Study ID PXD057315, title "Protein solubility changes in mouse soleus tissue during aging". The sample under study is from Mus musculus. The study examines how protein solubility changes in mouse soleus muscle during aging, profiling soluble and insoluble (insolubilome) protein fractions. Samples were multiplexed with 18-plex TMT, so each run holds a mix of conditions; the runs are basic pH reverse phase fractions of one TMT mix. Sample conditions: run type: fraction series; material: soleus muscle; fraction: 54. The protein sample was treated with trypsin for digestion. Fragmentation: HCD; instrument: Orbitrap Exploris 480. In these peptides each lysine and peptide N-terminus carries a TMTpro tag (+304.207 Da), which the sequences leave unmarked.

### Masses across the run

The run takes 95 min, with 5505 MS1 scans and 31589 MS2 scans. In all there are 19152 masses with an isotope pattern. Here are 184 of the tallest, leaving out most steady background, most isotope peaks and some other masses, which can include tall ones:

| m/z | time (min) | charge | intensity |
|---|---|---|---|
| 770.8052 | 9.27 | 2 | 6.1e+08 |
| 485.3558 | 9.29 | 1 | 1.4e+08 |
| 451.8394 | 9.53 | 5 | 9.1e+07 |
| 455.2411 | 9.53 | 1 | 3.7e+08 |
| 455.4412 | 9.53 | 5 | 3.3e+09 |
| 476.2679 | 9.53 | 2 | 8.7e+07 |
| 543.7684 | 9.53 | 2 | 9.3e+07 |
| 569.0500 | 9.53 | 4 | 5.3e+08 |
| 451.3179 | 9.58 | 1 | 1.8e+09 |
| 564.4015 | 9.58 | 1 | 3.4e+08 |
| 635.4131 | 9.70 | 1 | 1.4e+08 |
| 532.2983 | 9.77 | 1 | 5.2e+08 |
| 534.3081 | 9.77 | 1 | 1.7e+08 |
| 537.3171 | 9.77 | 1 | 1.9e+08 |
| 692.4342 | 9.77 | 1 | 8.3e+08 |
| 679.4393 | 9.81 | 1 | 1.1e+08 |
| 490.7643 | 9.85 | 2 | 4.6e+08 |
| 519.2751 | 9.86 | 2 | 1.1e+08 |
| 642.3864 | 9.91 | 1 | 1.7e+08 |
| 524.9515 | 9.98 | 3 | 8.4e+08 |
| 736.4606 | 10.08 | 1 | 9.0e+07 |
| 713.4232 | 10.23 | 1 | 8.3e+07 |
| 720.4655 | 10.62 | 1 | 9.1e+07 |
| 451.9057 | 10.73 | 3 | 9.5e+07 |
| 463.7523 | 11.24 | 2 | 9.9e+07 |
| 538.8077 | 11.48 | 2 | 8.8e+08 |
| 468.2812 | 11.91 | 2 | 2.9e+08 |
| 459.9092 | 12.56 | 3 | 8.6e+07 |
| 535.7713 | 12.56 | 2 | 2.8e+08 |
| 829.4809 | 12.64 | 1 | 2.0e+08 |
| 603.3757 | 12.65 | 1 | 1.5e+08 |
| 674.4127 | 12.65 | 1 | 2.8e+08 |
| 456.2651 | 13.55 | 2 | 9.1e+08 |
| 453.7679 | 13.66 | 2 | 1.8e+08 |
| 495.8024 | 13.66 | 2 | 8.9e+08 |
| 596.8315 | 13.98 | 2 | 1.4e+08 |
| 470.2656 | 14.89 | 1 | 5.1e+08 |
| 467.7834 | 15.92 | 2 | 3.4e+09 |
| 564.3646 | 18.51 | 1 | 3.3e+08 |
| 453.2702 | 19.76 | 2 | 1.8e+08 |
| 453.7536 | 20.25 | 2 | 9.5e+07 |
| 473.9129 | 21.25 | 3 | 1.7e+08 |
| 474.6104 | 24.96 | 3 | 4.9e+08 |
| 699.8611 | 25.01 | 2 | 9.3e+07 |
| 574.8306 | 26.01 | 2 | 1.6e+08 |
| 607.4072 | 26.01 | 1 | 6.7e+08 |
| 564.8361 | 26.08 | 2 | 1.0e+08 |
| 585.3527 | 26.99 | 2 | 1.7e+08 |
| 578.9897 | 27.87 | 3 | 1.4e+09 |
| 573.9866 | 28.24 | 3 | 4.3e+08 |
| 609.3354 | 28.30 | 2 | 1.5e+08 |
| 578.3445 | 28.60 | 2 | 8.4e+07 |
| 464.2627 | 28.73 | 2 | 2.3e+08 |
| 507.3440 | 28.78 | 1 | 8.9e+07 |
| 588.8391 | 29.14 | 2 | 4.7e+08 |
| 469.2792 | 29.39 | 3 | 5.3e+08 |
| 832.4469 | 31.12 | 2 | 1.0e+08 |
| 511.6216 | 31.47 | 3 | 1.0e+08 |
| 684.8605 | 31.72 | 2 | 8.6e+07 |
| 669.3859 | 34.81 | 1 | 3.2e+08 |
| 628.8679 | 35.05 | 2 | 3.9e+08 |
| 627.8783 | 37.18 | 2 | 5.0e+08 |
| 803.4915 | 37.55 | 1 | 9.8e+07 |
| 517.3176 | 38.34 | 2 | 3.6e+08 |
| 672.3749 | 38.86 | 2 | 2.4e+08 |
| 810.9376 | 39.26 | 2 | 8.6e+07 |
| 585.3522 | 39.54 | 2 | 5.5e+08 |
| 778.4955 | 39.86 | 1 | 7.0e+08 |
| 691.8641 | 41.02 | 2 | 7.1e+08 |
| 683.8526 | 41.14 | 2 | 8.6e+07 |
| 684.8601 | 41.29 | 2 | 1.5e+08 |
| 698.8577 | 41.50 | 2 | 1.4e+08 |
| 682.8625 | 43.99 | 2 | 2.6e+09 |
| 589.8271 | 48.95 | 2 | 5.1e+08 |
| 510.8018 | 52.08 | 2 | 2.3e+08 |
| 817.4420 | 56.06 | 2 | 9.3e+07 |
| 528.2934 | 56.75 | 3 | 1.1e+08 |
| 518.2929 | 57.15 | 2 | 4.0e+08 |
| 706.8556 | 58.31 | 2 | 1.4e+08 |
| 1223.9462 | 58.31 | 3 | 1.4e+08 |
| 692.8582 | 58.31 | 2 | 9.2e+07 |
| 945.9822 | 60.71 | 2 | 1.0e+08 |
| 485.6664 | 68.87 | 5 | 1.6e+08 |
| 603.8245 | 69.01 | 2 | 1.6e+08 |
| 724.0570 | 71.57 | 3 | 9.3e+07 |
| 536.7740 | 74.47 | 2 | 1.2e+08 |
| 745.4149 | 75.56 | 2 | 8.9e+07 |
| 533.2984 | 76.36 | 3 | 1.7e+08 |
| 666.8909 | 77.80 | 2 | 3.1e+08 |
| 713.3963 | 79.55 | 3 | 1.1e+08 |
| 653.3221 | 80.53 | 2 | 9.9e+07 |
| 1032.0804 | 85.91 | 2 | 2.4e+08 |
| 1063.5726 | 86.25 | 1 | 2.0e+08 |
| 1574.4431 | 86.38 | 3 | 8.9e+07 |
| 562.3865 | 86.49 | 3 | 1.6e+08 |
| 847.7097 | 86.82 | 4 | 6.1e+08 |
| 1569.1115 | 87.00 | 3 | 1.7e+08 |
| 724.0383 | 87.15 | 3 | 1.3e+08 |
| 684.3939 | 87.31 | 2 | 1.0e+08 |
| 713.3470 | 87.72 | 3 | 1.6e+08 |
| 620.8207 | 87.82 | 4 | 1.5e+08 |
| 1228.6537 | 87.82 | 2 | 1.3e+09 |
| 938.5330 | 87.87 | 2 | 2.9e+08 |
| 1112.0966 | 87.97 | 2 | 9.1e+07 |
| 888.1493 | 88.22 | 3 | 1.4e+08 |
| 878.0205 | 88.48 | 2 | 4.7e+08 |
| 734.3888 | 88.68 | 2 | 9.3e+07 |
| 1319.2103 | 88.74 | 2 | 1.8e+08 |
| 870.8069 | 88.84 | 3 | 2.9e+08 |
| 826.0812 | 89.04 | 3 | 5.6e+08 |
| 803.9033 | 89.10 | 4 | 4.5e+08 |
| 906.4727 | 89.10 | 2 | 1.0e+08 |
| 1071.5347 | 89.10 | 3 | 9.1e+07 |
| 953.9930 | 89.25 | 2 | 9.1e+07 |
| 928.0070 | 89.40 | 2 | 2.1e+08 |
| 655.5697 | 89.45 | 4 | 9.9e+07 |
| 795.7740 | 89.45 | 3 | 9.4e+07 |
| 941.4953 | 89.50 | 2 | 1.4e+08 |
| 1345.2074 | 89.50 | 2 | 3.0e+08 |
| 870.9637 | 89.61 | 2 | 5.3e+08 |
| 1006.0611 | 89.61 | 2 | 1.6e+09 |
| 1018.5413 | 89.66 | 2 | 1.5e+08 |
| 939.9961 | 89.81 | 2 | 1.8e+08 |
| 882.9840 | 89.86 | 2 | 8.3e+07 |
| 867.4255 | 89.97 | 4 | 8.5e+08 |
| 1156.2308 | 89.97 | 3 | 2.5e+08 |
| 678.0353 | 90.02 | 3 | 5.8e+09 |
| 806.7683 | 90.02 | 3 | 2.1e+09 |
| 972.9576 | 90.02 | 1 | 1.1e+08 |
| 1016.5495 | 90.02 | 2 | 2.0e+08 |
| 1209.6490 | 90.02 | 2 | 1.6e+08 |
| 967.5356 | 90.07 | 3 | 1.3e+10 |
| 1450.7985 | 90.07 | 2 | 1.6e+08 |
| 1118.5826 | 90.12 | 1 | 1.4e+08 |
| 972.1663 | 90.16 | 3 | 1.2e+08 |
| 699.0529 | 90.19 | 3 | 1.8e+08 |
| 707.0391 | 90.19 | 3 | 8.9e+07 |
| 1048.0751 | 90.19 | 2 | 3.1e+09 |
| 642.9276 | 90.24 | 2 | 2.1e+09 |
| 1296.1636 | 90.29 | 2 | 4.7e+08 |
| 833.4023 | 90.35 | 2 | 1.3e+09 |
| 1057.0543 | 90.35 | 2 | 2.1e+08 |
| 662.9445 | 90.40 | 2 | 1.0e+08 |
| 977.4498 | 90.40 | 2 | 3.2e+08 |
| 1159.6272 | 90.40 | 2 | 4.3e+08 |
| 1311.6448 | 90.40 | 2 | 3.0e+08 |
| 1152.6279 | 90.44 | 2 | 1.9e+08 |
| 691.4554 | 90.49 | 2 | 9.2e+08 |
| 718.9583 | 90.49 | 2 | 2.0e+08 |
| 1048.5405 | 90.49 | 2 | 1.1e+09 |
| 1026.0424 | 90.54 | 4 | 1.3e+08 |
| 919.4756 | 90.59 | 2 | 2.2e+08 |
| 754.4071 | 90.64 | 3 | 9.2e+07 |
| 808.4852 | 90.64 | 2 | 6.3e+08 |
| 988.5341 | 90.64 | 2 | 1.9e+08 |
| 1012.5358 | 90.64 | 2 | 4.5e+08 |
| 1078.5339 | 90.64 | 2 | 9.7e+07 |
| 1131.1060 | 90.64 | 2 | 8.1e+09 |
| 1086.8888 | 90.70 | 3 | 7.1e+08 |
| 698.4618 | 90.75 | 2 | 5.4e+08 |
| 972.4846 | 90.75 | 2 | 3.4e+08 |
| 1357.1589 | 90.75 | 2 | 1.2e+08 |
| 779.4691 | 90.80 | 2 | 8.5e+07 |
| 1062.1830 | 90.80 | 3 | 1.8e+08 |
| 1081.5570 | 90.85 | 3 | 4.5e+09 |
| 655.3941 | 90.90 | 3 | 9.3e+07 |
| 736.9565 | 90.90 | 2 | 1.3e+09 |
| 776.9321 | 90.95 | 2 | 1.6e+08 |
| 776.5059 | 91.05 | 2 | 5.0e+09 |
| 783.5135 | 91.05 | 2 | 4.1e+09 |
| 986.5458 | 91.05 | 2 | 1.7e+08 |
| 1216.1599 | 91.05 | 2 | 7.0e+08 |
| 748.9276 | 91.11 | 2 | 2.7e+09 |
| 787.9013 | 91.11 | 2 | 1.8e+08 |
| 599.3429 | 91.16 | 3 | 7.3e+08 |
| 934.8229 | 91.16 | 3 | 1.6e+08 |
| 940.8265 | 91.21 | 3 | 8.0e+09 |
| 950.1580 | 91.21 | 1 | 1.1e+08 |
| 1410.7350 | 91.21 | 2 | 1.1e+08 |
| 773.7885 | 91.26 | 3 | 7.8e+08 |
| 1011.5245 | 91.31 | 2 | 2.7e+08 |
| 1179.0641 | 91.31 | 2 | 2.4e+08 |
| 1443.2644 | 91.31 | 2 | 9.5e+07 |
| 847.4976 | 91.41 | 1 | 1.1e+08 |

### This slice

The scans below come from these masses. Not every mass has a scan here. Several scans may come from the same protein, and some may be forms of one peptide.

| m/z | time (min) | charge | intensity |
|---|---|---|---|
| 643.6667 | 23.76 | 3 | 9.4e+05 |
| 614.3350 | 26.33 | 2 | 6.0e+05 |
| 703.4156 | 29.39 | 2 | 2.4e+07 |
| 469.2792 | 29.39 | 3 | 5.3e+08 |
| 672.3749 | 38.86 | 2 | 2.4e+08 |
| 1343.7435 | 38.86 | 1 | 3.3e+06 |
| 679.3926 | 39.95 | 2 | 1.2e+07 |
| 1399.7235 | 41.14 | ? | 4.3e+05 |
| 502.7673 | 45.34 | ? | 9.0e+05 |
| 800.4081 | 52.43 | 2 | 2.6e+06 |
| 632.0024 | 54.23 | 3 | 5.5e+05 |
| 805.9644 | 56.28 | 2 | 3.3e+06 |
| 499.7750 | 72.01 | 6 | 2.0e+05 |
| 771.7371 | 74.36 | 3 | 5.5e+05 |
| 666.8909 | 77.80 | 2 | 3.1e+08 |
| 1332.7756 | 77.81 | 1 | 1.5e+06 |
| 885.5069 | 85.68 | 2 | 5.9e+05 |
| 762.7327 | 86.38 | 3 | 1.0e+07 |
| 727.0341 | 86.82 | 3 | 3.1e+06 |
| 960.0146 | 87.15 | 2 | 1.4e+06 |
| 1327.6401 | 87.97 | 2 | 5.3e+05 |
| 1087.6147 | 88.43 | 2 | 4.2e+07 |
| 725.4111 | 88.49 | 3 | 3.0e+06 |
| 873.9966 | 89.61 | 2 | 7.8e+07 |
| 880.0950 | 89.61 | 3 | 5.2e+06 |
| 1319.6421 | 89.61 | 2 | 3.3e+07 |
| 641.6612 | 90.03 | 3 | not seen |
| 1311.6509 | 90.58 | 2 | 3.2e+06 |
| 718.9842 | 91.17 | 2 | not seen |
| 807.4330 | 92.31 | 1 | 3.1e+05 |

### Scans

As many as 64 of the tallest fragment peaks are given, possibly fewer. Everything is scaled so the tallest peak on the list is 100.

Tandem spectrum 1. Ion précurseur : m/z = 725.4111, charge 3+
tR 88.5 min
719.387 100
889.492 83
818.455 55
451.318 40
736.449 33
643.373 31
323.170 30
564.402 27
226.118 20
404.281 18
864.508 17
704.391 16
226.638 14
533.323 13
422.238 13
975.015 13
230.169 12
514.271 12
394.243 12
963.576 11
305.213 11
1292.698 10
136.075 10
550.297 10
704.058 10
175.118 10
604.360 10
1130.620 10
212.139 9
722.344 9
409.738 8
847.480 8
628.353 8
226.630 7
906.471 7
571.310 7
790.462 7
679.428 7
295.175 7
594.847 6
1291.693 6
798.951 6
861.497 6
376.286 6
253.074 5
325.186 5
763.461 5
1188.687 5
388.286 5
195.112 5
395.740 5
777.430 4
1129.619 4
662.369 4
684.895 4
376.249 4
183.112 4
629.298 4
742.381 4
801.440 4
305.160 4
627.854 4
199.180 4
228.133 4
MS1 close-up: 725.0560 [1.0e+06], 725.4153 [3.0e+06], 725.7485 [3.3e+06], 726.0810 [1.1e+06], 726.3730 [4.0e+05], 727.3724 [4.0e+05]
Fragment matches: {"195.112": "int(PP)", "226.118": "int(PQ)", "228.133": "int(QV)", "305.213": "whole tag", "323.170": "int(PPQ)", "325.186": "int(PQV)", "376.286": "a_1", "404.281": "b_1", "422.238": "int(PPQV)", "451.318": "y_1", "533.323": "b_2", "550.297": "int(PPQVQ)", "564.402": "y_2", "594.847": "y_8++", "604.360": "b_3", "643.373": "y_9++", "679.428": "y_3", "719.387": "b_4", "736.449": "y_4", "777.430": "y_12-NH3++", "790.462": "a_5", "818.455": "b_5", "847.480": "y_5-NH3", "861.497": "a_6", "864.508": "y_5", "889.492": "b_6", "963.576": "y_6", "1188.687": "y_8"}
ID: VEADVAPPQVQGDLK
Conf.: secure, 99%
Source protein: AHNAK nucleoprotein 2 (Ahnak2, A0A7N9VR94)

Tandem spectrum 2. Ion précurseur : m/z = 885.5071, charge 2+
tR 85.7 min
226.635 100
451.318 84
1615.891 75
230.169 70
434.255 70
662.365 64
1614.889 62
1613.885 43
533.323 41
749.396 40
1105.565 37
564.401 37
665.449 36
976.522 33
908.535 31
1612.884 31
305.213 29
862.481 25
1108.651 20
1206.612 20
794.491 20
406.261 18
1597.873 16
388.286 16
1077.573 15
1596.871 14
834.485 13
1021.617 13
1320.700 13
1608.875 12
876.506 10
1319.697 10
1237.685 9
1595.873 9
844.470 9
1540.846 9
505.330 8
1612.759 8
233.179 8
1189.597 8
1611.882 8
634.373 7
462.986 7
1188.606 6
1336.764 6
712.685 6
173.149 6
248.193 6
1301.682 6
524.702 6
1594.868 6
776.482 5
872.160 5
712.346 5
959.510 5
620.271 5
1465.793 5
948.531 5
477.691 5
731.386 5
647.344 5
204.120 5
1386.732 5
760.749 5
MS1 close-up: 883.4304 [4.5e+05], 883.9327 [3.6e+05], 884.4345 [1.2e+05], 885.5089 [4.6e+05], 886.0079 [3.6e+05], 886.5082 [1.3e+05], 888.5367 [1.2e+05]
Fragment matches: {"305.213": "whole tag", "406.261": "a_1", "434.255": "b_1", "451.318": "y_1", "505.330": "a_2", "533.323": "b_2", "564.401": "y_2", "634.373": "a_3", "662.365": "b_3", "665.449": "y_3", "731.386": "b_4-H2O", "749.396": "b_4", "776.482": "y_4-H2O", "794.491": "y_4", "834.485": "a_5", "844.470": "b_5-H2O", "862.481": "b_5", "876.506": "parent-H2O++", "908.535": "y_5", "948.531": "a_6", "976.522": "b_6", "1021.617": "y_6", "1077.573": "a_7", "1105.565": "b_7", "1108.651": "y_7", "1188.606": "b_8-H2O", "1206.612": "b_8", "1237.685": "y_8", "1301.682": "b_9-H2O", "1319.697": "b_9", "1320.700": "b_9 isotope", "1336.764": "y_9"}
ID: EVESLNETLK
Conf.: secure, 99%
Source protein: Golgin subfamily A member 4 (Golga4, Q91VW5)

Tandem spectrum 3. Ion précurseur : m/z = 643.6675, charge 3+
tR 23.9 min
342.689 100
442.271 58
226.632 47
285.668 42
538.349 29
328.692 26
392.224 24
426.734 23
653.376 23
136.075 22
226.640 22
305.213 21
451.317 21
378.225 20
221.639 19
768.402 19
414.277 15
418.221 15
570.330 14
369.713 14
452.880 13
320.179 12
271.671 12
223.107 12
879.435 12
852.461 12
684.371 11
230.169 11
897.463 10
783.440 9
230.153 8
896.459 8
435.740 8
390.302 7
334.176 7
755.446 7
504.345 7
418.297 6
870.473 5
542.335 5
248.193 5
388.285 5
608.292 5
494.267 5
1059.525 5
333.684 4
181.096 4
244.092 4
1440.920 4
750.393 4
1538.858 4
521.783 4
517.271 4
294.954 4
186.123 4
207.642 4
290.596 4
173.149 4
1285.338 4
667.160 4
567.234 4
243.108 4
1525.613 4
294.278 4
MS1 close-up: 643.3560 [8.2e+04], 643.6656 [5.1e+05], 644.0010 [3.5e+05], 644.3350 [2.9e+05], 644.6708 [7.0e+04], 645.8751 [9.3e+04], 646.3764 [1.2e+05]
Fragment matches: {"136.075": "imm. Y", "221.639": "b_1++", "243.108": "int(QN)", "244.092": "int(QD)", "285.668": "b_2++", "305.213": "whole tag", "333.684": "b_3-H2O++", "334.176": "b_3-NH3++", "342.689": "b_3++", "392.224": "b_4++", "414.277": "a_1", "426.734": "b_5-H2O++", "435.740": "b_5++", "442.271": "b_1", "451.317": "y_1", "517.271": "b_6++", "538.349": "y_2", "542.335": "a_2", "570.330": "b_2", "653.376": "y_3", "684.371": "b_3", "750.393": "y_4-H2O", "755.446": "a_4", "768.402": "y_4", "783.440": "b_4", "852.461": "b_5-H2O", "870.473": "b_5", "879.435": "y_5-NH3", "896.459": "y_5", "1059.525": "y_6"}
ID: HQNVSYQDDSK
Conf.: secure, 99%
Source protein: L-aminoadipate-semialdehyde dehydrogenase-phosphopantetheinyl transferase (Aasdhppt, Q9CQF6)

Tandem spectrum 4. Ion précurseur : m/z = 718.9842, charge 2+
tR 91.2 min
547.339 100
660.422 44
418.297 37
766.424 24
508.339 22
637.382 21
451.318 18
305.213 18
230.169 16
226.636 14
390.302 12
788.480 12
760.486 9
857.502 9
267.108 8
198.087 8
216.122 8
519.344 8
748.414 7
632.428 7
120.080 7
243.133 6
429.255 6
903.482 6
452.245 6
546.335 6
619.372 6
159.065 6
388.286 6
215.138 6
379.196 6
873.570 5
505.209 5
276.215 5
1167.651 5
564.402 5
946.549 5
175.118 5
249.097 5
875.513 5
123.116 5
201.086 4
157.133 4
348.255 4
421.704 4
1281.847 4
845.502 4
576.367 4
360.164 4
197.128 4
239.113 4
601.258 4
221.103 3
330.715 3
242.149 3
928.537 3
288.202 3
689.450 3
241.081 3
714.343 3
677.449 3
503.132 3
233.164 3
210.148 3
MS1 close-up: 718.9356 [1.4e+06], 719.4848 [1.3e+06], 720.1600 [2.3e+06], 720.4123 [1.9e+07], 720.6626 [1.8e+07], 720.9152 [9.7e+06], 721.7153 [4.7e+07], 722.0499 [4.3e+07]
Fragment matches: {"305.213": "whole tag", "390.302": "a_1", "418.297": "b_1", "451.318": "y_1", "564.402": "y_2", "576.367": "b_3", "689.450": "b_4", "760.486": "b_5", "873.570": "b_6"}
ID: ISALALLK
Conf.: favoured, 80%
Source protein: COP9 signalosome complex subunit 5 (Cops5, O35864), if the peptide is right

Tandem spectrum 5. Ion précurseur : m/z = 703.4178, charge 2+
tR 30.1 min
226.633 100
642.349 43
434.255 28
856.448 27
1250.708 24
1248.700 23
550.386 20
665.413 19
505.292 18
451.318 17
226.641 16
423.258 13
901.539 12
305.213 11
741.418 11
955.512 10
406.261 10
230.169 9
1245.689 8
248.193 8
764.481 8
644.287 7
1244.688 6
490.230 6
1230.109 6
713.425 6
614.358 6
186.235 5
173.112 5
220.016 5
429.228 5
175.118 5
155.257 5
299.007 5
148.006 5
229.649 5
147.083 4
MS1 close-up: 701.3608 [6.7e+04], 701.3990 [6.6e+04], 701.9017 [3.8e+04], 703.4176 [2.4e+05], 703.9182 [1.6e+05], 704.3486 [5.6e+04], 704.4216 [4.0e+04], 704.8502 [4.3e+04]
Fragment matches: {"305.213": "whole tag", "406.261": "a_1", "434.255": "b_1", "451.318": "y_1", "505.292": "b_2", "550.386": "y_2", "614.358": "a_3", "642.349": "b_3", "665.413": "y_3", "713.425": "a_4", "741.418": "b_4", "764.481": "y_4", "856.448": "b_5", "901.539": "y_5", "955.512": "b_6"}
ID: EAHVDVK
Conf.: secure, 99%
Source protein: Succinate--CoA ligase [ADP-forming] subunit beta, mitochondrial (Sucla2, Q9Z2I9) (or a close relative)

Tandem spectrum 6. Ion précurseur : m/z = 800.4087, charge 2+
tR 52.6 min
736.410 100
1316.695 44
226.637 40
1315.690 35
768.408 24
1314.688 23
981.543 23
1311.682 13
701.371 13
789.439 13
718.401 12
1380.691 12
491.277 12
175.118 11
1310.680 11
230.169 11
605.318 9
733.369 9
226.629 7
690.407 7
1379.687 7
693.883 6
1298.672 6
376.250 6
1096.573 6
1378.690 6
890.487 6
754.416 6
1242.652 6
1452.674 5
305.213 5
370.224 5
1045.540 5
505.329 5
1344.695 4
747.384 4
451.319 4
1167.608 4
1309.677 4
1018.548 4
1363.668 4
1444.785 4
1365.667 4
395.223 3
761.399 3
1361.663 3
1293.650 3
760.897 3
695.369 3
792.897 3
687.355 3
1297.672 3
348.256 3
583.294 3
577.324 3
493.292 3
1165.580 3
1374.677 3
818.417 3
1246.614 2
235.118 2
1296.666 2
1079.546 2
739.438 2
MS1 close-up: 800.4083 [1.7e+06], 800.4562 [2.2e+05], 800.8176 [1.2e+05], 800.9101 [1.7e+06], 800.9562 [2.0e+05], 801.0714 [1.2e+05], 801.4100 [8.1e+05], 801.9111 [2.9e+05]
Fragment matches: {"175.118": "y_1", "305.213": "whole tag", "348.256": "a_1", "376.250": "b_1", "491.277": "b_2", "577.324": "a_3", "605.318": "b_3", "690.407": "a_4", "701.371": "b_4-NH3", "718.401": "b_4", "768.408": "parent-CH4SO++", "789.439": "b_5", "818.417": "y_7-CH4SO", "890.487": "b_6", "1018.548": "b_7", "1045.540": "y_9-CH4SO", "1165.580": "b_8"}
ID: ADNLATQM[+15.9949]LM[+15.9949]R
Conf.: secure, 99%
Source protein: Isoform 2 of Sarcalumenin (Srl, Q7TQ48-1) (or a close relative)

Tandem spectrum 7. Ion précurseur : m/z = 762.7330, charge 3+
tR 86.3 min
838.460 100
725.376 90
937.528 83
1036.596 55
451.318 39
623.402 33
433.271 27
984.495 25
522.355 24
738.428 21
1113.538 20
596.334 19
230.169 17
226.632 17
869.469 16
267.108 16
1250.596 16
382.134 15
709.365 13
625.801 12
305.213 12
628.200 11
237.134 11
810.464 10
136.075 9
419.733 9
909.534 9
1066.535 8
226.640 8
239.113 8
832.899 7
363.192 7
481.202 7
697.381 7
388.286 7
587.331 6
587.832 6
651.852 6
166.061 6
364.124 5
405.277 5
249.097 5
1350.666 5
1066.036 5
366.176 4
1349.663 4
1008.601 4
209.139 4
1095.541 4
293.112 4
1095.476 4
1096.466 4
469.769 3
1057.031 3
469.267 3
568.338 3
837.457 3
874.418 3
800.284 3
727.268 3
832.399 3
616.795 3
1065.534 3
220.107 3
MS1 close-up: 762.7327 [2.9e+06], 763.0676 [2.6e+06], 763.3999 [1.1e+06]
Fragment matches: {"136.075": "imm. Y", "209.139": "int(VH-CO)", "237.134": "int(VH)", "239.113": "int(HE-CO)", "249.097": "int(HE-H2O)", "267.108": "int(HE)", "293.112": "int(YE)", "305.213": "whole tag", "364.124": "int(HED-H2O)", "366.176": "int(VHE)", "382.134": "int(HED)", "405.277": "a_1", "433.271": "b_1", "451.318": "y_1", "481.202": "int(VHED)", "522.355": "y_2", "568.338": "a_2", "587.331": "b_7++", "587.832": "b_7++ isotope", "596.334": "b_2", "616.795": "y_8-H2O++", "623.402": "y_3", "625.801": "y_8++", "651.852": "b_8++", "697.381": "a_3", "709.365": "b_9++", "725.376": "b_3", "738.428": "y_4", "810.464": "a_4", "832.399": "b_11++", "838.460": "b_4", "869.469": "y_5", "909.534": "a_5", "937.528": "b_5", "984.495": "y_6", "1008.601": "a_6", "1036.596": "b_6", "1113.538": "y_7", "1250.596": "y_8", "1349.663": "y_9", "1350.666": "y_9 isotope"}
ID: QYELVVHEDMDTAK
Conf.: secure, 99%
Source protein: NADPH--cytochrome P450 reductase (Por, P37040)

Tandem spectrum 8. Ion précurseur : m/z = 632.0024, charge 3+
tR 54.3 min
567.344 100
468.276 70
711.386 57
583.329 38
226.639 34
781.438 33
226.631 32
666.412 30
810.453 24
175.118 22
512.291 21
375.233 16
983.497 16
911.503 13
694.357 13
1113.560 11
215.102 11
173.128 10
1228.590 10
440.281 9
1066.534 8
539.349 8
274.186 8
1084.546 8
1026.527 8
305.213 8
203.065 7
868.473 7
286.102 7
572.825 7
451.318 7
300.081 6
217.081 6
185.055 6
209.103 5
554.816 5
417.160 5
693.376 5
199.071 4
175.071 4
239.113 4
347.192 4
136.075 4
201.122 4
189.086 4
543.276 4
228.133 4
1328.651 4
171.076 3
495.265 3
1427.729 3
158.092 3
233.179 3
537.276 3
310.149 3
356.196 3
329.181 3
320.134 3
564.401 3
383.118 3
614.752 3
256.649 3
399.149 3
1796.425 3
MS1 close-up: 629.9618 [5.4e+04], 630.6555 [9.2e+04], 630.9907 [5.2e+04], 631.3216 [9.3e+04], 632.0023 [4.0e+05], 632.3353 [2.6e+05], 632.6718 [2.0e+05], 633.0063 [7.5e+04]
Fragment matches: {"136.075": "imm. Y", "158.092": "y_1-NH3", "173.128": "int(TV-CO)", "175.071": "int(DS-CO)", "175.118": "y_1", "185.055": "int(DS-H2O)", "189.086": "int(DT-CO)", "199.071": "int(DT-H2O)", "201.122": "int(TV)", "203.065": "int(DS)", "209.103": "int(AH)", "215.102": "int(VD)", "217.081": "int(DT)", "228.133": "int(VQ)", "239.113": "int(HT)", "256.649": "y_4++", "274.186": "y_2", "305.213": "whole tag", "310.149": "int(AHT)", "329.181": "int(TVQ)", "347.192": "y_6-H2O++", "356.196": "y_6++", "375.233": "y_3", "417.160": "int(VDSD)", "440.281": "a_1", "468.276": "b_1", "495.265": "y_4-NH3", "512.291": "y_4", "539.349": "a_2", "567.344": "b_2", "583.329": "y_5", "666.412": "b_3", "693.376": "y_6-H2O", "694.357": "y_6-NH3", "711.386": "y_6", "781.438": "b_4", "810.453": "y_7", "868.473": "b_5", "911.503": "y_8", "983.497": "b_6", "1026.527": "y_9", "1066.534": "b_7-H2O", "1084.546": "b_7", "1113.560": "y_10", "1228.590": "y_11"}
ID: YVVDSDTVQAHTVR
Conf.: secure, 99%
Source protein: Synaptopodin-2 (Synpo2, Q91YE8)

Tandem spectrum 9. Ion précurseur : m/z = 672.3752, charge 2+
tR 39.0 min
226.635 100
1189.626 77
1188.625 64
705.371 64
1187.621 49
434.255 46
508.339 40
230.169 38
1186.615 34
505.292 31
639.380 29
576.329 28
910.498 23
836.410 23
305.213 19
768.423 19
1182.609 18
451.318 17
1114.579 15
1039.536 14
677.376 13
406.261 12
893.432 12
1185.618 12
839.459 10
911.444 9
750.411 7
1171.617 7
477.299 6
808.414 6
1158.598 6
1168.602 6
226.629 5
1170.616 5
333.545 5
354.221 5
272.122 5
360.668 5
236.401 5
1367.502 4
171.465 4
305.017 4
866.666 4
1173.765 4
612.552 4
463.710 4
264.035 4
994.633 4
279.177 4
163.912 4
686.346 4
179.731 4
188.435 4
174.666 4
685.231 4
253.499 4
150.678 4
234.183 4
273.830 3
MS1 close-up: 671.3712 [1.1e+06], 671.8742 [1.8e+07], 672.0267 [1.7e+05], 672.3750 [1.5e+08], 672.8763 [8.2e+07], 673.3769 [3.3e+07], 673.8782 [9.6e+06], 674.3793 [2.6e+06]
Fragment matches: {"272.122": "int(AAE)", "305.213": "whole tag", "406.261": "a_1", "434.255": "b_1", "451.318": "y_1", "477.299": "a_2", "505.292": "b_2", "508.339": "y_2", "576.329": "b_3", "639.380": "y_3", "677.376": "a_4", "705.371": "b_4", "750.411": "y_4-H2O", "768.423": "y_4", "808.414": "a_5", "836.410": "b_5", "839.459": "y_5", "893.432": "b_6", "910.498": "y_6"}
ID: EAAEMGK
Conf.: secure, 99%
Source protein: Elongation factor 1-alpha 2 (Eef1a2, P62631) (or a close relative)

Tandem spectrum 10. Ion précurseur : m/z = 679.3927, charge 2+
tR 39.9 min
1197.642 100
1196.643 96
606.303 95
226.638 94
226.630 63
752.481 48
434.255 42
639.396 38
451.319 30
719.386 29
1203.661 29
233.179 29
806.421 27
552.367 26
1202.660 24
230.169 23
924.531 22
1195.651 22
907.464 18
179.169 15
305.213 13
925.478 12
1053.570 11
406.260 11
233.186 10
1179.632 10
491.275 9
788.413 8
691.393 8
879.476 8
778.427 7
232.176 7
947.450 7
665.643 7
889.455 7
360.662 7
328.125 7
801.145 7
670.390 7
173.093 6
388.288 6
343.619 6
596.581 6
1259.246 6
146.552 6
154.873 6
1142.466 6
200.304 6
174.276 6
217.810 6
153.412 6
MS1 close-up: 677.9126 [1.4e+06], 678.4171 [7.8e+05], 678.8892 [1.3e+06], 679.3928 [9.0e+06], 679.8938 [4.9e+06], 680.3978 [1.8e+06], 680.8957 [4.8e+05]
Fragment matches: {"305.213": "whole tag", "406.260": "a_1", "434.255": "b_1", "451.319": "y_1", "491.275": "b_2", "552.367": "y_2", "606.303": "b_3", "639.396": "y_3", "670.390": "parent-H2O++", "691.393": "a_4", "719.386": "b_4", "752.481": "y_4", "778.427": "a_5", "788.413": "b_5-H2O", "806.421": "b_5", "879.476": "a_6", "889.455": "b_6-H2O", "907.464": "b_6", "924.531": "y_6"}
ID: EGDLSTK
Conf.: secure, 99%
Source protein: Protein-glutamine gamma-glutamyltransferase 2 (Tgm2, P21981)

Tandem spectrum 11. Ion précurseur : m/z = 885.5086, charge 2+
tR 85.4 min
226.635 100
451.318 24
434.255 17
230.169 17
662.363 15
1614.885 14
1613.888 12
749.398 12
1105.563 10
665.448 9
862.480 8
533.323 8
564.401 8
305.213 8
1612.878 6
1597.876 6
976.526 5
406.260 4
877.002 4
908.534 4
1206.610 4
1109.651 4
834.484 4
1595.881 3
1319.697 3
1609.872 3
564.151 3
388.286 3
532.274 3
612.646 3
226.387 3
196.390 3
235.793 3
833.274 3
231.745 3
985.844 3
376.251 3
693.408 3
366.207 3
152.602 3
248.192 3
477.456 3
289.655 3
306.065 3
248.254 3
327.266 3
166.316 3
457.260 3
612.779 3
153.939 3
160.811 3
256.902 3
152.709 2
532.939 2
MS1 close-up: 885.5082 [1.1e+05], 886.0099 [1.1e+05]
The same precursor as scan 2 and at about the same time. The peaks in common include that scan's b_6, b_7, b_8, b_9, y_1, y_2, y_3 and y_5.
Fragment matches: {"305.213": "whole tag", "406.260": "a_1", "434.255": "b_1", "451.318": "y_1", "533.323": "b_2", "564.401": "y_2", "662.363": "b_3", "665.448": "y_3", "749.398": "b_4", "834.484": "a_5", "862.480": "b_5", "908.534": "y_5", "976.526": "b_6", "1105.563": "b_7", "1206.610": "b_8", "1319.697": "b_9"}
ID: EVESLNETLK
Conf.: secure, 99%
Source protein: Golgin subfamily A member 4 (Golga4, Q91VW5)

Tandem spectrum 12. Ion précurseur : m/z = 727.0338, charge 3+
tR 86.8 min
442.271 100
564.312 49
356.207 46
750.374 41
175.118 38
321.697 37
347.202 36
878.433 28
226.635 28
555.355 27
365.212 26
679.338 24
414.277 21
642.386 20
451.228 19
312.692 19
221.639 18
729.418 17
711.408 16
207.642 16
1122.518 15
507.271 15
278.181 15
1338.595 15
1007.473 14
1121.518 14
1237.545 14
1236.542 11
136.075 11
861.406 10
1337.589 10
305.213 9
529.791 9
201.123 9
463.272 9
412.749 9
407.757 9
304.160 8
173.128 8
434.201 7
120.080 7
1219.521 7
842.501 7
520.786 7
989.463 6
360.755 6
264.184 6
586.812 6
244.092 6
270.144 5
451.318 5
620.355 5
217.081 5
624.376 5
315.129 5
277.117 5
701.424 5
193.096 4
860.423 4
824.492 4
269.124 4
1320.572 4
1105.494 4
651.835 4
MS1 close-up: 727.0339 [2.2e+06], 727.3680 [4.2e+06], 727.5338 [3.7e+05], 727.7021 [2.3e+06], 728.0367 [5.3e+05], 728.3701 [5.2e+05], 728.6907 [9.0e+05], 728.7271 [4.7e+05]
Fragment matches: {"120.080": "imm. F", "173.128": "int(LS-CO)", "175.118": "y_1", "201.123": "int(LS)", "217.081": "int(TD)", "221.639": "b_1++", "244.092": "int(NE)", "277.117": "int(FE)", "278.181": "b_2++", "304.160": "y_2", "305.213": "whole tag", "312.692": "b_3-H2O++", "315.129": "int(QAD)", "321.697": "b_3++", "356.207": "b_4-H2O++", "365.212": "b_4++", "412.749": "b_5-H2O++", "414.277": "a_1", "434.201": "y_3-NH3", "442.271": "b_1", "451.228": "y_3", "463.272": "b_6-H2O++", "520.786": "b_7-H2O++", "529.791": "b_7++", "555.355": "b_2", "564.312": "y_4", "586.812": "b_8++", "624.376": "b_3-H2O", "642.386": "b_3", "679.338": "y_5", "701.424": "a_4", "711.408": "b_4-H2O", "729.418": "b_4", "750.374": "y_6", "824.492": "b_5-H2O", "842.501": "b_5", "860.423": "y_7-H2O", "861.406": "y_7-NH3", "878.433": "y_7", "989.463": "y_8-H2O", "1007.473": "y_8", "1121.518": "y_9", "1122.518": "y_9 isotope", "1219.521": "y_10-NH3", "1236.542": "y_10", "1237.545": "y_10 isotope", "1320.572": "y_11-NH3", "1337.589": "y_11", "1338.595": "y_11 isotope"}
ID: HLSSLTDNEQADIFER
Conf.: secure, 99%
Source protein: TBC1 domain family member 4 (Tbc1d4, Q8BYJ6)

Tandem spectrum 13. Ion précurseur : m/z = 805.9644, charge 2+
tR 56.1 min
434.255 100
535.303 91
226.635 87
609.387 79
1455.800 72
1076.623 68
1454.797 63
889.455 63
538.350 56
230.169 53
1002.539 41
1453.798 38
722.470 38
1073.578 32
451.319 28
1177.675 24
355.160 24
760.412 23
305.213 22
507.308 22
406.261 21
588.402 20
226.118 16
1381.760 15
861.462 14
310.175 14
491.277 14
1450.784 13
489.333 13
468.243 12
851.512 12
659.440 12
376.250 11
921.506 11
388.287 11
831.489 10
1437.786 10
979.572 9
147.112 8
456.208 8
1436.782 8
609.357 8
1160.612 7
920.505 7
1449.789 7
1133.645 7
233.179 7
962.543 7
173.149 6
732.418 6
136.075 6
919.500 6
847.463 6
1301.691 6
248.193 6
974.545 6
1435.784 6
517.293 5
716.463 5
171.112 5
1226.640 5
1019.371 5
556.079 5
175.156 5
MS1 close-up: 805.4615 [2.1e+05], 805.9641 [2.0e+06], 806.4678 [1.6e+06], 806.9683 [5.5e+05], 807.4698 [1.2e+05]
Fragment matches: {"226.118": "int(PQ)", "305.213": "whole tag", "355.160": "int(PQE)", "406.261": "a_1", "434.255": "b_1", "451.319": "y_1", "456.208": "int(TPQE)", "468.243": "int(PQEI)", "507.308": "a_2", "517.293": "b_2-H2O", "535.303": "b_2", "538.350": "y_2", "609.387": "y_3", "722.470": "y_4", "732.418": "a_4", "760.412": "b_4", "851.512": "y_5", "861.462": "a_5", "889.455": "b_5", "962.543": "y_6-NH3", "974.545": "a_6", "979.572": "y_6", "1002.539": "b_6", "1073.578": "b_7", "1076.623": "y_7", "1160.612": "b_8", "1177.675": "y_8"}
ID: ETPQEIASK
Conf.: secure, 99%
Source protein: Sorbitol dehydrogenase (Sord, Q64442)

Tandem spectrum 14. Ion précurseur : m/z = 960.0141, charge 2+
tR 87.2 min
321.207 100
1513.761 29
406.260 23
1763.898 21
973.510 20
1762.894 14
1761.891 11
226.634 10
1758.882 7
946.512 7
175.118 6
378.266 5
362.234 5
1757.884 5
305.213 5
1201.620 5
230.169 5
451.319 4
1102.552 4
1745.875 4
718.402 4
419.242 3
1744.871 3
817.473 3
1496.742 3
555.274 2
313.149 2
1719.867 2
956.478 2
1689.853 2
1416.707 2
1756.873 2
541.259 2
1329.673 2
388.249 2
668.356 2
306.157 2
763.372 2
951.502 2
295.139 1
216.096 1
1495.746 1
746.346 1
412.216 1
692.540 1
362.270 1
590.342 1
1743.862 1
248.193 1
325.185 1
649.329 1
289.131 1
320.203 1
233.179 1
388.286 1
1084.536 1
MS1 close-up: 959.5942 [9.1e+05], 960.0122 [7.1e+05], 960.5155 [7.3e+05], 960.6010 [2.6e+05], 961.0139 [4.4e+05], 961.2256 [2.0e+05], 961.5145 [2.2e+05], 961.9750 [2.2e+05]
Fragment matches: {"175.118": "y_1", "289.131": "y_2-NH3", "295.139": "int(PSQ-H2O)", "305.213": "whole tag", "306.157": "y_2", "313.149": "int(PSQ)", "325.185": "int(PLN)", "378.266": "a_1", "406.260": "b_1", "412.216": "int(PSQV)", "419.242": "y_3", "541.259": "int(PSQVE)", "555.274": "int(PLNTE)", "590.342": "b_3", "649.329": "y_5", "668.356": "int(PLNTEI)", "718.402": "b_4", "746.346": "y_6-NH3", "763.372": "y_6", "817.473": "b_5", "946.512": "b_6", "951.502": "parent-NH3++", "956.478": "y_8-NH3", "973.510": "y_8", "1084.536": "y_9-H2O", "1102.552": "y_9", "1201.620": "y_10", "1329.673": "y_11", "1416.707": "y_12", "1495.746": "y_13-H2O", "1496.742": "y_13-NH3", "1513.761": "y_13"}
ID: TPSQVEPLNTEIMR
Conf.: secure, 99%
Source protein: ATP-binding cassette sub-family A member 9 (Abca9, Q8K449) (or a close relative)

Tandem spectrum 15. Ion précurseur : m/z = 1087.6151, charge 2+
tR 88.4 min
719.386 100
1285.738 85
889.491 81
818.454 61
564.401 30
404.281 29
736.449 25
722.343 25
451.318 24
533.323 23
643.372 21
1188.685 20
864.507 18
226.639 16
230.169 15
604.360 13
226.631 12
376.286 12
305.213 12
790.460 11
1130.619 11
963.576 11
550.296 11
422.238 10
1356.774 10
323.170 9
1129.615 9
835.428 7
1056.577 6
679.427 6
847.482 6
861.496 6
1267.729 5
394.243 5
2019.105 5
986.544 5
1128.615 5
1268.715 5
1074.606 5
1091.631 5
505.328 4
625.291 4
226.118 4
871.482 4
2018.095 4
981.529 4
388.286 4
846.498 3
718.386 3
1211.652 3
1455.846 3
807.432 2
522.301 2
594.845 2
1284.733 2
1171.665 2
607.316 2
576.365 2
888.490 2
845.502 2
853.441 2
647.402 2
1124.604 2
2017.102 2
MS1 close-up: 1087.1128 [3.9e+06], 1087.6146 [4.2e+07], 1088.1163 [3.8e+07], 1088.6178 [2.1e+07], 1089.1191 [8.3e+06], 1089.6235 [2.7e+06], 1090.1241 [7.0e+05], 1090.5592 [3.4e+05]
Same neutral mass as scan 1, at another charge and at about the same time. Shared peaks include that scan's y_2, y_3, y_4, y_5, y_6, y_8, y_8++ and y_9++.
Fragment matches: {"226.118": "int(PQ)", "305.213": "whole tag", "323.170": "int(PPQ)", "376.286": "a_1", "404.281": "b_1", "422.238": "int(PPQV)", "451.318": "y_1", "505.328": "a_2", "533.323": "b_2", "550.296": "int(PPQVQ)", "564.401": "y_2", "576.365": "a_3", "594.845": "y_8++", "604.360": "b_3", "607.316": "int(PPQVQG)", "625.291": "int(PQVQGD)", "643.372": "y_9++", "679.427": "y_3", "719.386": "b_4", "736.449": "y_4", "790.460": "a_5", "818.454": "b_5", "846.498": "y_5-H2O", "847.482": "y_5-NH3", "861.496": "a_6", "864.507": "y_5", "871.482": "b_6-H2O", "889.491": "b_6", "963.576": "y_6", "986.544": "b_7", "1074.606": "y_7-NH3", "1091.631": "y_7", "1171.665": "y_8-NH3", "1188.685": "y_8", "1211.652": "b_9", "1267.729": "y_9-H2O", "1268.715": "y_9-NH3", "1285.738": "y_9", "1356.774": "y_10", "1455.846": "y_11"}
ID: VEADVAPPQVQGDLK
Conf.: secure, 99%
Source protein: AHNAK nucleoprotein 2 (Ahnak2, A0A7N9VR94)

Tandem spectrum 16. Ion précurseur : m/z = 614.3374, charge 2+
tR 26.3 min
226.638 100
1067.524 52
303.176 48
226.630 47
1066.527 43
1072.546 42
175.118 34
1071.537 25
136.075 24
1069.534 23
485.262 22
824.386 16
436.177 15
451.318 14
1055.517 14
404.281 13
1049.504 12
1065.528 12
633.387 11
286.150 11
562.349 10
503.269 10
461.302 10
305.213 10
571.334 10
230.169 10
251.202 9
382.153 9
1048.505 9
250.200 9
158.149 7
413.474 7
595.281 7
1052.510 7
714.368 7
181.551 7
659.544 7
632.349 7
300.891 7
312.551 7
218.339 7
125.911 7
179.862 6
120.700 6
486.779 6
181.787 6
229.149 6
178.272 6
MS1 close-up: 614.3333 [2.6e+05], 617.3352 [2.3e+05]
Fragment matches: {"136.075": "imm. Y", "175.118": "y_1", "286.150": "y_2-NH3", "303.176": "y_2", "305.213": "whole tag", "404.281": "b_1", "461.302": "b_2", "562.349": "b_3", "595.281": "y_4", "633.387": "b_4", "824.386": "y_7"}
ID: VGTAYEQR
Conf.: probable, 90%
Source protein: WD repeat-containing protein WRAP73 (Wrap73, Q9JM98)

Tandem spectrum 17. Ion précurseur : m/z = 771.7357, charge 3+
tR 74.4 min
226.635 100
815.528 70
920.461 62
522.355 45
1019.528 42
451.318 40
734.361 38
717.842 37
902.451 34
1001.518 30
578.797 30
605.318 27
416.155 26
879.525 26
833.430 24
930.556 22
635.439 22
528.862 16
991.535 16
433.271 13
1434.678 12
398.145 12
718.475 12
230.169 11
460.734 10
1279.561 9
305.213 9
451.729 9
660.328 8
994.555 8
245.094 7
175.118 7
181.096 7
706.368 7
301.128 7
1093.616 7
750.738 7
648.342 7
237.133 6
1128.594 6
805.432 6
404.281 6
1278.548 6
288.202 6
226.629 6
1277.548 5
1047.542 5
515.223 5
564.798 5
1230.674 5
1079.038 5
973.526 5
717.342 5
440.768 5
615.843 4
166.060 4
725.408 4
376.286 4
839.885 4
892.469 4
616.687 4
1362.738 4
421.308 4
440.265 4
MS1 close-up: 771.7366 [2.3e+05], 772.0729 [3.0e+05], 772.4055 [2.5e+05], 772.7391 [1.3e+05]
Fragment matches: {"237.133": "int(VH)", "245.094": "int(PM[+15.9949])", "301.128": "int(HY)", "305.213": "whole tag", "416.155": "int(HYD)", "433.271": "b_1", "440.265": "y_5++", "451.318": "y_1", "515.223": "int(VHYD)", "522.355": "y_2", "578.797": "b_8++", "605.318": "b_3", "635.439": "y_3", "660.328": "b_9++", "706.368": "a_4", "717.342": "b_4-NH3", "717.842": "b_10++", "718.475": "y_4-CH4SO", "734.361": "b_4", "805.432": "a_5", "815.528": "y_5-CH4SO", "833.430": "b_5", "839.885": "b_12++", "879.525": "y_5", "892.469": "a_6", "902.451": "b_6-H2O", "920.461": "b_6", "930.556": "y_6-CH4SO", "991.535": "a_7", "994.555": "y_6", "1001.518": "b_7-H2O", "1019.528": "b_7", "1093.616": "y_7-CH4SO", "1230.674": "y_8-CH4SO", "1434.678": "b_10"}
ID: QGDEVSVHYDPM[+15.9949]IAK
Conf.: secure, 99%
Source protein: Methylcrotonoyl-CoA carboxylase subunit alpha, mitochondrial (Mccc1, Q99MR8)

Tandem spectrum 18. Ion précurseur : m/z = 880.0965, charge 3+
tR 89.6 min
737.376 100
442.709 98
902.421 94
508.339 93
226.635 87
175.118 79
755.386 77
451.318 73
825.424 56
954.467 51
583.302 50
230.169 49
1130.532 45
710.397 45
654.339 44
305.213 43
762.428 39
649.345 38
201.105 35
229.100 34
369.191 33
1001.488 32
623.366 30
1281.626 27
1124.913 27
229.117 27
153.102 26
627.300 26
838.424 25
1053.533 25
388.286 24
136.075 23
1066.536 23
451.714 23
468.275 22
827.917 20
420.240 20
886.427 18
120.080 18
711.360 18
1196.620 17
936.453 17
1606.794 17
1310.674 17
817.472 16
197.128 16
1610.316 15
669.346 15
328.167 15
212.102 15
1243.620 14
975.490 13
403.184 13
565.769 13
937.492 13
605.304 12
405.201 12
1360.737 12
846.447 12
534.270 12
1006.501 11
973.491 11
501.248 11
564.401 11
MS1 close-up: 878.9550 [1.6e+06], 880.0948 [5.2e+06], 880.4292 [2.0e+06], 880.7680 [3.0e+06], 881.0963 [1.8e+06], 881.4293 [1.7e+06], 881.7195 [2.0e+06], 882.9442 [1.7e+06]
Fragment matches: {"136.075": "imm. Y", "201.105": "int(PM-CO)", "212.102": "int(NP)", "229.100": "int(PM)", "229.117": "int(VE)", "305.213": "whole tag", "328.167": "int(PMV)", "451.318": "y_1", "468.275": "b_1", "508.339": "y_2", "583.302": "b_2", "623.366": "y_3", "654.339": "b_3", "710.397": "y_4", "737.376": "b_4-H2O", "755.386": "b_4", "825.424": "y_5", "838.424": "b_5-CH4SO", "902.421": "b_5", "936.453": "y_6-H2O", "937.492": "b_6-CH4SO", "954.467": "y_6", "973.491": "a_6", "1001.488": "b_6", "1053.533": "y_7", "1066.536": "b_7-CH4SO", "1130.532": "b_7", "1243.620": "b_8", "1281.626": "y_9"}
ID: YDATM[+15.9949]VEINPMVEDSDGK
Conf.: secure, 99%
Source protein: Succinate--CoA ligase [ADP-forming] subunit beta, mitochondrial (Sucla2, Q9Z2I9)

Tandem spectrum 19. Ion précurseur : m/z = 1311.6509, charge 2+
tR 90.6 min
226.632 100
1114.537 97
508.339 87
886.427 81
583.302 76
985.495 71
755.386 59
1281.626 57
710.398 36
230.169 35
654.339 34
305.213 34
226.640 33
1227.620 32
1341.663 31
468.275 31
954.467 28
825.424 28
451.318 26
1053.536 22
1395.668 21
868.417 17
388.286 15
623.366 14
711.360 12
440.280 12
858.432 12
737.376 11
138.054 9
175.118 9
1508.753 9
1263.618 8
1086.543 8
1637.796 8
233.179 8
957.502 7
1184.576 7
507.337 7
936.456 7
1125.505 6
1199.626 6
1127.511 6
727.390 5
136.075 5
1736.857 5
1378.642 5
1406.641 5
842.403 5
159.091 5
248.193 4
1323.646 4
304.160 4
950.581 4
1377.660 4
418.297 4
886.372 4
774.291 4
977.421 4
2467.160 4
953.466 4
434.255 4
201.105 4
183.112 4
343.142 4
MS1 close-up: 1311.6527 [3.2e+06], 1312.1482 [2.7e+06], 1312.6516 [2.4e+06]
Compared with scan 18, this peptide measures about 15.98 Da lighter. Recurring here: that scan's y_1, y_2, y_3, y_4, y_5, y_6, y_7 and y_9. Moved by the same mass: that scan's b_5 to 886.427, b_6 to 985.495, b_7 to 1114.537, b_8 to 1227.620.
Fragment matches: {"136.075": "imm. Y", "305.213": "whole tag", "343.142": "int(NPM)", "440.280": "a_1", "451.318": "y_1", "468.275": "b_1", "508.339": "y_2", "583.302": "b_2", "623.366": "y_3", "654.339": "b_3", "710.398": "y_4", "727.390": "a_4", "737.376": "b_4-H2O", "755.386": "b_4", "825.424": "y_5", "858.432": "a_5", "868.417": "b_5-H2O", "886.427": "b_5", "936.456": "y_6-H2O", "954.467": "y_6", "957.502": "a_6", "985.495": "b_6", "1053.536": "y_7", "1086.543": "a_7", "1114.537": "b_7", "1184.576": "y_8", "1199.626": "a_8", "1227.620": "b_8", "1263.618": "y_9-H2O", "1281.626": "y_9", "1323.646": "b_9-H2O", "1341.663": "b_9", "1377.660": "y_10-H2O", "1378.642": "y_10-NH3", "1395.668": "y_10", "1508.753": "y_11", "1637.796": "y_12", "1736.857": "y_13"}
ID: YDATMVEINPMVEDSDGK
Conf.: secure, 99%
Source protein: Succinate--CoA ligase [ADP-forming] subunit beta, mitochondrial (Sucla2, Q9Z2I9)

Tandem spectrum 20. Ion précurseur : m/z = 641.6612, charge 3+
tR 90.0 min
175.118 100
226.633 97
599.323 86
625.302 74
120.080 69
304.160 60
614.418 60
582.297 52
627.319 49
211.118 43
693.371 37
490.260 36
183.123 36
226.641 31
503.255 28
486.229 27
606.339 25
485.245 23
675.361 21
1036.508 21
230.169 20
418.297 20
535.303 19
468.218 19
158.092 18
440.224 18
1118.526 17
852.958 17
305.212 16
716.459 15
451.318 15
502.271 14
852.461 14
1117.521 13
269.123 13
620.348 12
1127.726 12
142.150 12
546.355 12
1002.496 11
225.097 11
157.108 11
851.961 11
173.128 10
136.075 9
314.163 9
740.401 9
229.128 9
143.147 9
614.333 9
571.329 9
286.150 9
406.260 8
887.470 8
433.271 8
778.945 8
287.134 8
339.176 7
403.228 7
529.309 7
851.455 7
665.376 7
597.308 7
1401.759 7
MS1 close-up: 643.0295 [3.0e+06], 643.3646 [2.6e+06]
Fragment matches: {"120.080": "imm. F", "157.108": "y_1-H2O", "158.092": "y_1-NH3", "175.118": "y_1", "286.150": "y_2-H2O", "287.134": "y_2-NH3", "304.160": "y_2", "305.212": "whole tag", "314.163": "y_5++", "403.228": "y_3", "406.260": "b_1", "490.260": "y_4", "535.303": "b_2", "606.339": "b_3", "627.319": "y_5", "665.376": "a_4", "675.361": "b_4-H2O", "693.371": "b_4", "740.401": "y_6", "887.470": "y_7", "1002.496": "y_8", "1036.508": "b_7", "1117.521": "y_9", "1118.526": "y_9 isotope"}
ID: TEASIDDFIHSVER
Conf.: secure, 99%
Source protein: ABC-type organic anion transporter ABCA8B (Abca8b, Q8K440)

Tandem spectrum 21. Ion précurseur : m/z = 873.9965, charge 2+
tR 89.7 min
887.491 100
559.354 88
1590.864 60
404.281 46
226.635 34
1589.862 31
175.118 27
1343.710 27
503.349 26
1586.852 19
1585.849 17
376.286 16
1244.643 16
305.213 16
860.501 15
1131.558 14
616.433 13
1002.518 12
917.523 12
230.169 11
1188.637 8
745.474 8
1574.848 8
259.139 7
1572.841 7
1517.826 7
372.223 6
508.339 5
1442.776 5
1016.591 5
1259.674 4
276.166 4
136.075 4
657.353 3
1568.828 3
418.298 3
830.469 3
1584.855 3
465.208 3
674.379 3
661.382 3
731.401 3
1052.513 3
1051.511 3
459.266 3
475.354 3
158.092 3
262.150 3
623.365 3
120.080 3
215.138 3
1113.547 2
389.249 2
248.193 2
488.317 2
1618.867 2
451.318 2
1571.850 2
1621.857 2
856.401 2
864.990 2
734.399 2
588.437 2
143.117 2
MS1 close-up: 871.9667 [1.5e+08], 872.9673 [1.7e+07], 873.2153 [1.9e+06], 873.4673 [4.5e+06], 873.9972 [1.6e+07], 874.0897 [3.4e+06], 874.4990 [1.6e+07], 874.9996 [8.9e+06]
Fragment matches: {"158.092": "y_1-NH3", "175.118": "y_1", "215.138": "int(LT)", "259.139": "y_2-NH3", "276.166": "y_2", "305.213": "whole tag", "372.223": "y_3-NH3", "376.286": "a_1", "389.249": "y_3", "404.281": "b_1", "475.354": "a_2", "488.317": "y_4", "503.349": "b_2", "559.354": "y_5", "588.437": "a_3", "616.433": "b_3", "657.353": "y_6-NH3", "674.379": "y_6", "731.401": "y_7", "745.474": "b_4", "830.469": "y_8", "860.501": "b_5", "864.990": "parent-H2O++", "887.491": "y_9", "917.523": "b_6", "1002.518": "y_10", "1016.591": "b_7", "1113.547": "y_11-H2O", "1131.558": "y_11", "1188.637": "b_9", "1244.643": "y_12", "1259.674": "b_10", "1343.710": "y_13"}
ID: VVIEDGVGDAVLTR
Conf.: secure, 99%
Source protein: Complement C3 (C3, P01027)

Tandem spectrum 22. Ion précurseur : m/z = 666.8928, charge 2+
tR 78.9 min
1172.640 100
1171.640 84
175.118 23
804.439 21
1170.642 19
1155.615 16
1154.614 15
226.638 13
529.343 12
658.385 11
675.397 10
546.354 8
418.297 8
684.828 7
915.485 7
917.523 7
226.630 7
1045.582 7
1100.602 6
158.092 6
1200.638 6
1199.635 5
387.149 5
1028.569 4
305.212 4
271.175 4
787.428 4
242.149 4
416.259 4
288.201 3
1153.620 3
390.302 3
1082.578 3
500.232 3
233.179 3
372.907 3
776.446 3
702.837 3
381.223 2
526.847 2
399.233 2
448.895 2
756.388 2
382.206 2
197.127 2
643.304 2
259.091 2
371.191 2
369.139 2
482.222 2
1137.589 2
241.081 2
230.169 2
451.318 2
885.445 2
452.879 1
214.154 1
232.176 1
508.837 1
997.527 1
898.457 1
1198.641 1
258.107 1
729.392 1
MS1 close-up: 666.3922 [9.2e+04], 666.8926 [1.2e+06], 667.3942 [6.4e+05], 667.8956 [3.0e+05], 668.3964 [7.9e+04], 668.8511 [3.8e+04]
Fragment matches: {"158.092": "y_1-NH3", "175.118": "y_1", "271.175": "y_2-NH3", "288.201": "y_2", "305.212": "whole tag", "369.139": "int(QEE-H2O)", "371.191": "int(EIQ)", "387.149": "int(QEE)", "390.302": "a_1", "399.233": "y_3-NH3", "416.259": "y_3", "418.297": "b_1", "500.232": "int(QEEI)", "529.343": "y_4", "546.354": "b_2", "658.385": "y_5", "675.397": "b_3", "776.446": "a_4", "787.428": "y_6", "804.439": "b_4", "898.457": "y_7-NH3", "915.485": "y_7", "917.523": "b_5", "1045.582": "b_6"}
ID: LQEEIQLR
Conf.: secure, 99%
Source protein: Desmin (Des, P31001)

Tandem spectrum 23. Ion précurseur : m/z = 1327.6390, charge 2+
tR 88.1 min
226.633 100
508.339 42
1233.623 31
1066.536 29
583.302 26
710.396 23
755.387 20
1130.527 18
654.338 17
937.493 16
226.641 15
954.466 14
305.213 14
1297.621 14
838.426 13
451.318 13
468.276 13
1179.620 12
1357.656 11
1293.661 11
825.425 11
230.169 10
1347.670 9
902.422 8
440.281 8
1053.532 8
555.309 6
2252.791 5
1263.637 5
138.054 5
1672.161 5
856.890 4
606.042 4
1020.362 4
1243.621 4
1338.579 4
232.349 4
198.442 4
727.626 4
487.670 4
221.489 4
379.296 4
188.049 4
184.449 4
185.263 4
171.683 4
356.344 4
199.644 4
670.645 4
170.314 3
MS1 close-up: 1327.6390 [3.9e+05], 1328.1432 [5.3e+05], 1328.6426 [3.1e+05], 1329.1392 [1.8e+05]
Relative to scan 18, this peptide measures about 16.00 Da heavier. Shared peaks include scan 18's b_7, b_8, y_1, y_2, y_4, y_5, y_6 and y_7. Shifted by that mass: that scan's y_9 to 1297.621.
Fragment matches: {"305.213": "whole tag", "440.281": "a_1", "451.318": "y_1", "468.276": "b_1", "508.339": "y_2", "555.309": "a_2", "583.302": "b_2", "654.338": "b_3", "710.396": "y_4", "755.387": "b_4", "825.425": "y_5", "838.426": "b_5-CH4SO", "902.422": "b_5", "937.493": "b_6-CH4SO", "954.466": "y_6", "1053.532": "y_7", "1066.536": "b_7-CH4SO", "1130.527": "b_7", "1179.620": "b_8-CH4SO", "1233.623": "y_9-CH4SO", "1243.621": "b_8", "1293.661": "b_9-CH4SO", "1297.621": "y_9", "1347.670": "y_10-CH4SO", "1357.656": "b_9"}
ID: YDATM[+15.9949]VEINPM[+15.9949]VEDSDGK
Conf.: secure, 99%
Source protein: Succinate--CoA ligase [ADP-forming] subunit beta, mitochondrial (Sucla2, Q9Z2I9)

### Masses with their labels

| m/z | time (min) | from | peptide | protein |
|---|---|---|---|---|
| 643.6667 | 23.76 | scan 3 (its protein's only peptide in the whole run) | HQNVSYQDDSK | Aasdhppt (rests on one peptide) |
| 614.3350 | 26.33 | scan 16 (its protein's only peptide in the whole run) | VGTAYEQR | Wrap73 (rests on one peptide) |
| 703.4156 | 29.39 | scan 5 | EAHVDVK | Sucla2 (or a close relative) |
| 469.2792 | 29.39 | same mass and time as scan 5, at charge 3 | EAHVDVK | Sucla2 (or a close relative) |
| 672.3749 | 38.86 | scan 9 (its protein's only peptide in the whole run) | EAAEMGK | Eef1a2 (or a close relative) (rests on one peptide) |
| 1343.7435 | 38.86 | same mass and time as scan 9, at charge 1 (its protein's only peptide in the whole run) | EAAEMGK | Eef1a2 (or a close relative) (rests on one peptide) |
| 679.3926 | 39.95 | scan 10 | EGDLSTK | Tgm2 |
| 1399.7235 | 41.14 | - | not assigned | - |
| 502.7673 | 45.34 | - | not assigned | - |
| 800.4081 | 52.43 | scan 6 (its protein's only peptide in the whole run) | ADNLATQM[+15.9949]LM[+15.9949]R | Srl (or a close relative) (rests on one peptide) |
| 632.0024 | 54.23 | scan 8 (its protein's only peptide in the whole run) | YVVDSDTVQAHTVR | Synpo2 (rests on one peptide) |
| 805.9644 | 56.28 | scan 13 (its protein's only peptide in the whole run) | ETPQEIASK | Sord (rests on one peptide) |
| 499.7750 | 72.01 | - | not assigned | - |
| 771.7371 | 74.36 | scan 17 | QGDEVSVHYDPM[+15.9949]IAK | Mccc1 |
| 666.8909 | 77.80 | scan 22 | LQEEIQLR | Des |
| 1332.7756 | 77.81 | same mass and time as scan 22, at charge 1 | LQEEIQLR | Des |
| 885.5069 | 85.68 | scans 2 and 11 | EVESLNETLK | Golga4 |
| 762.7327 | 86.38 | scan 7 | QYELVVHEDMDTAK | Por |
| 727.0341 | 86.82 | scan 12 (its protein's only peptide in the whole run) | HLSSLTDNEQADIFER | Tbc1d4 (rests on one peptide) |
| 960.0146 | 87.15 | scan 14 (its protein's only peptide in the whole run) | TPSQVEPLNTEIMR | Abca9 (or a close relative) (rests on one peptide) |
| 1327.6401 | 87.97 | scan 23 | YDATM[+15.9949]VEINPM[+15.9949]VEDSDGK | Sucla2 |
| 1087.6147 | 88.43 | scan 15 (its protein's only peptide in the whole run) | VEADVAPPQVQGDLK | Ahnak2 (rests on one peptide) |
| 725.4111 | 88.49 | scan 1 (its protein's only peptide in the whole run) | VEADVAPPQVQGDLK | Ahnak2 (rests on one peptide) |
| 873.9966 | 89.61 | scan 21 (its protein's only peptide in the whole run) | VVIEDGVGDAVLTR | C3 (rests on one peptide) |
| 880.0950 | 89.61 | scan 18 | YDATM[+15.9949]VEINPMVEDSDGK | Sucla2 |
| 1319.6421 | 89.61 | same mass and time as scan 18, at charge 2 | YDATM[+15.9949]VEINPMVEDSDGK | Sucla2 |
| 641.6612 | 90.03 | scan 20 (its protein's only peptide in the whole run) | TEASIDDFIHSVER | Abca8b (rests on one peptide) |
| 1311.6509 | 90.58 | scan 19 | YDATMVEINPMVEDSDGK | Sucla2 |
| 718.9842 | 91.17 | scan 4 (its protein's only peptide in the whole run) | ISALALLK (uncertain) | Cops5, if the peptide is right (rests on one peptide) |
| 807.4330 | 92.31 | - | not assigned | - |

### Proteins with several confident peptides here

- Scans 5, 18, 19 and 23: 2 peptides of Succinate--CoA ligase [ADP-forming] subunit beta, mitochondrial (Sucla2, Q9Z2I9). These scans cover residues 250-267 and 452-458 of its 463 residues. 1 of the peptides could also come from a close relative.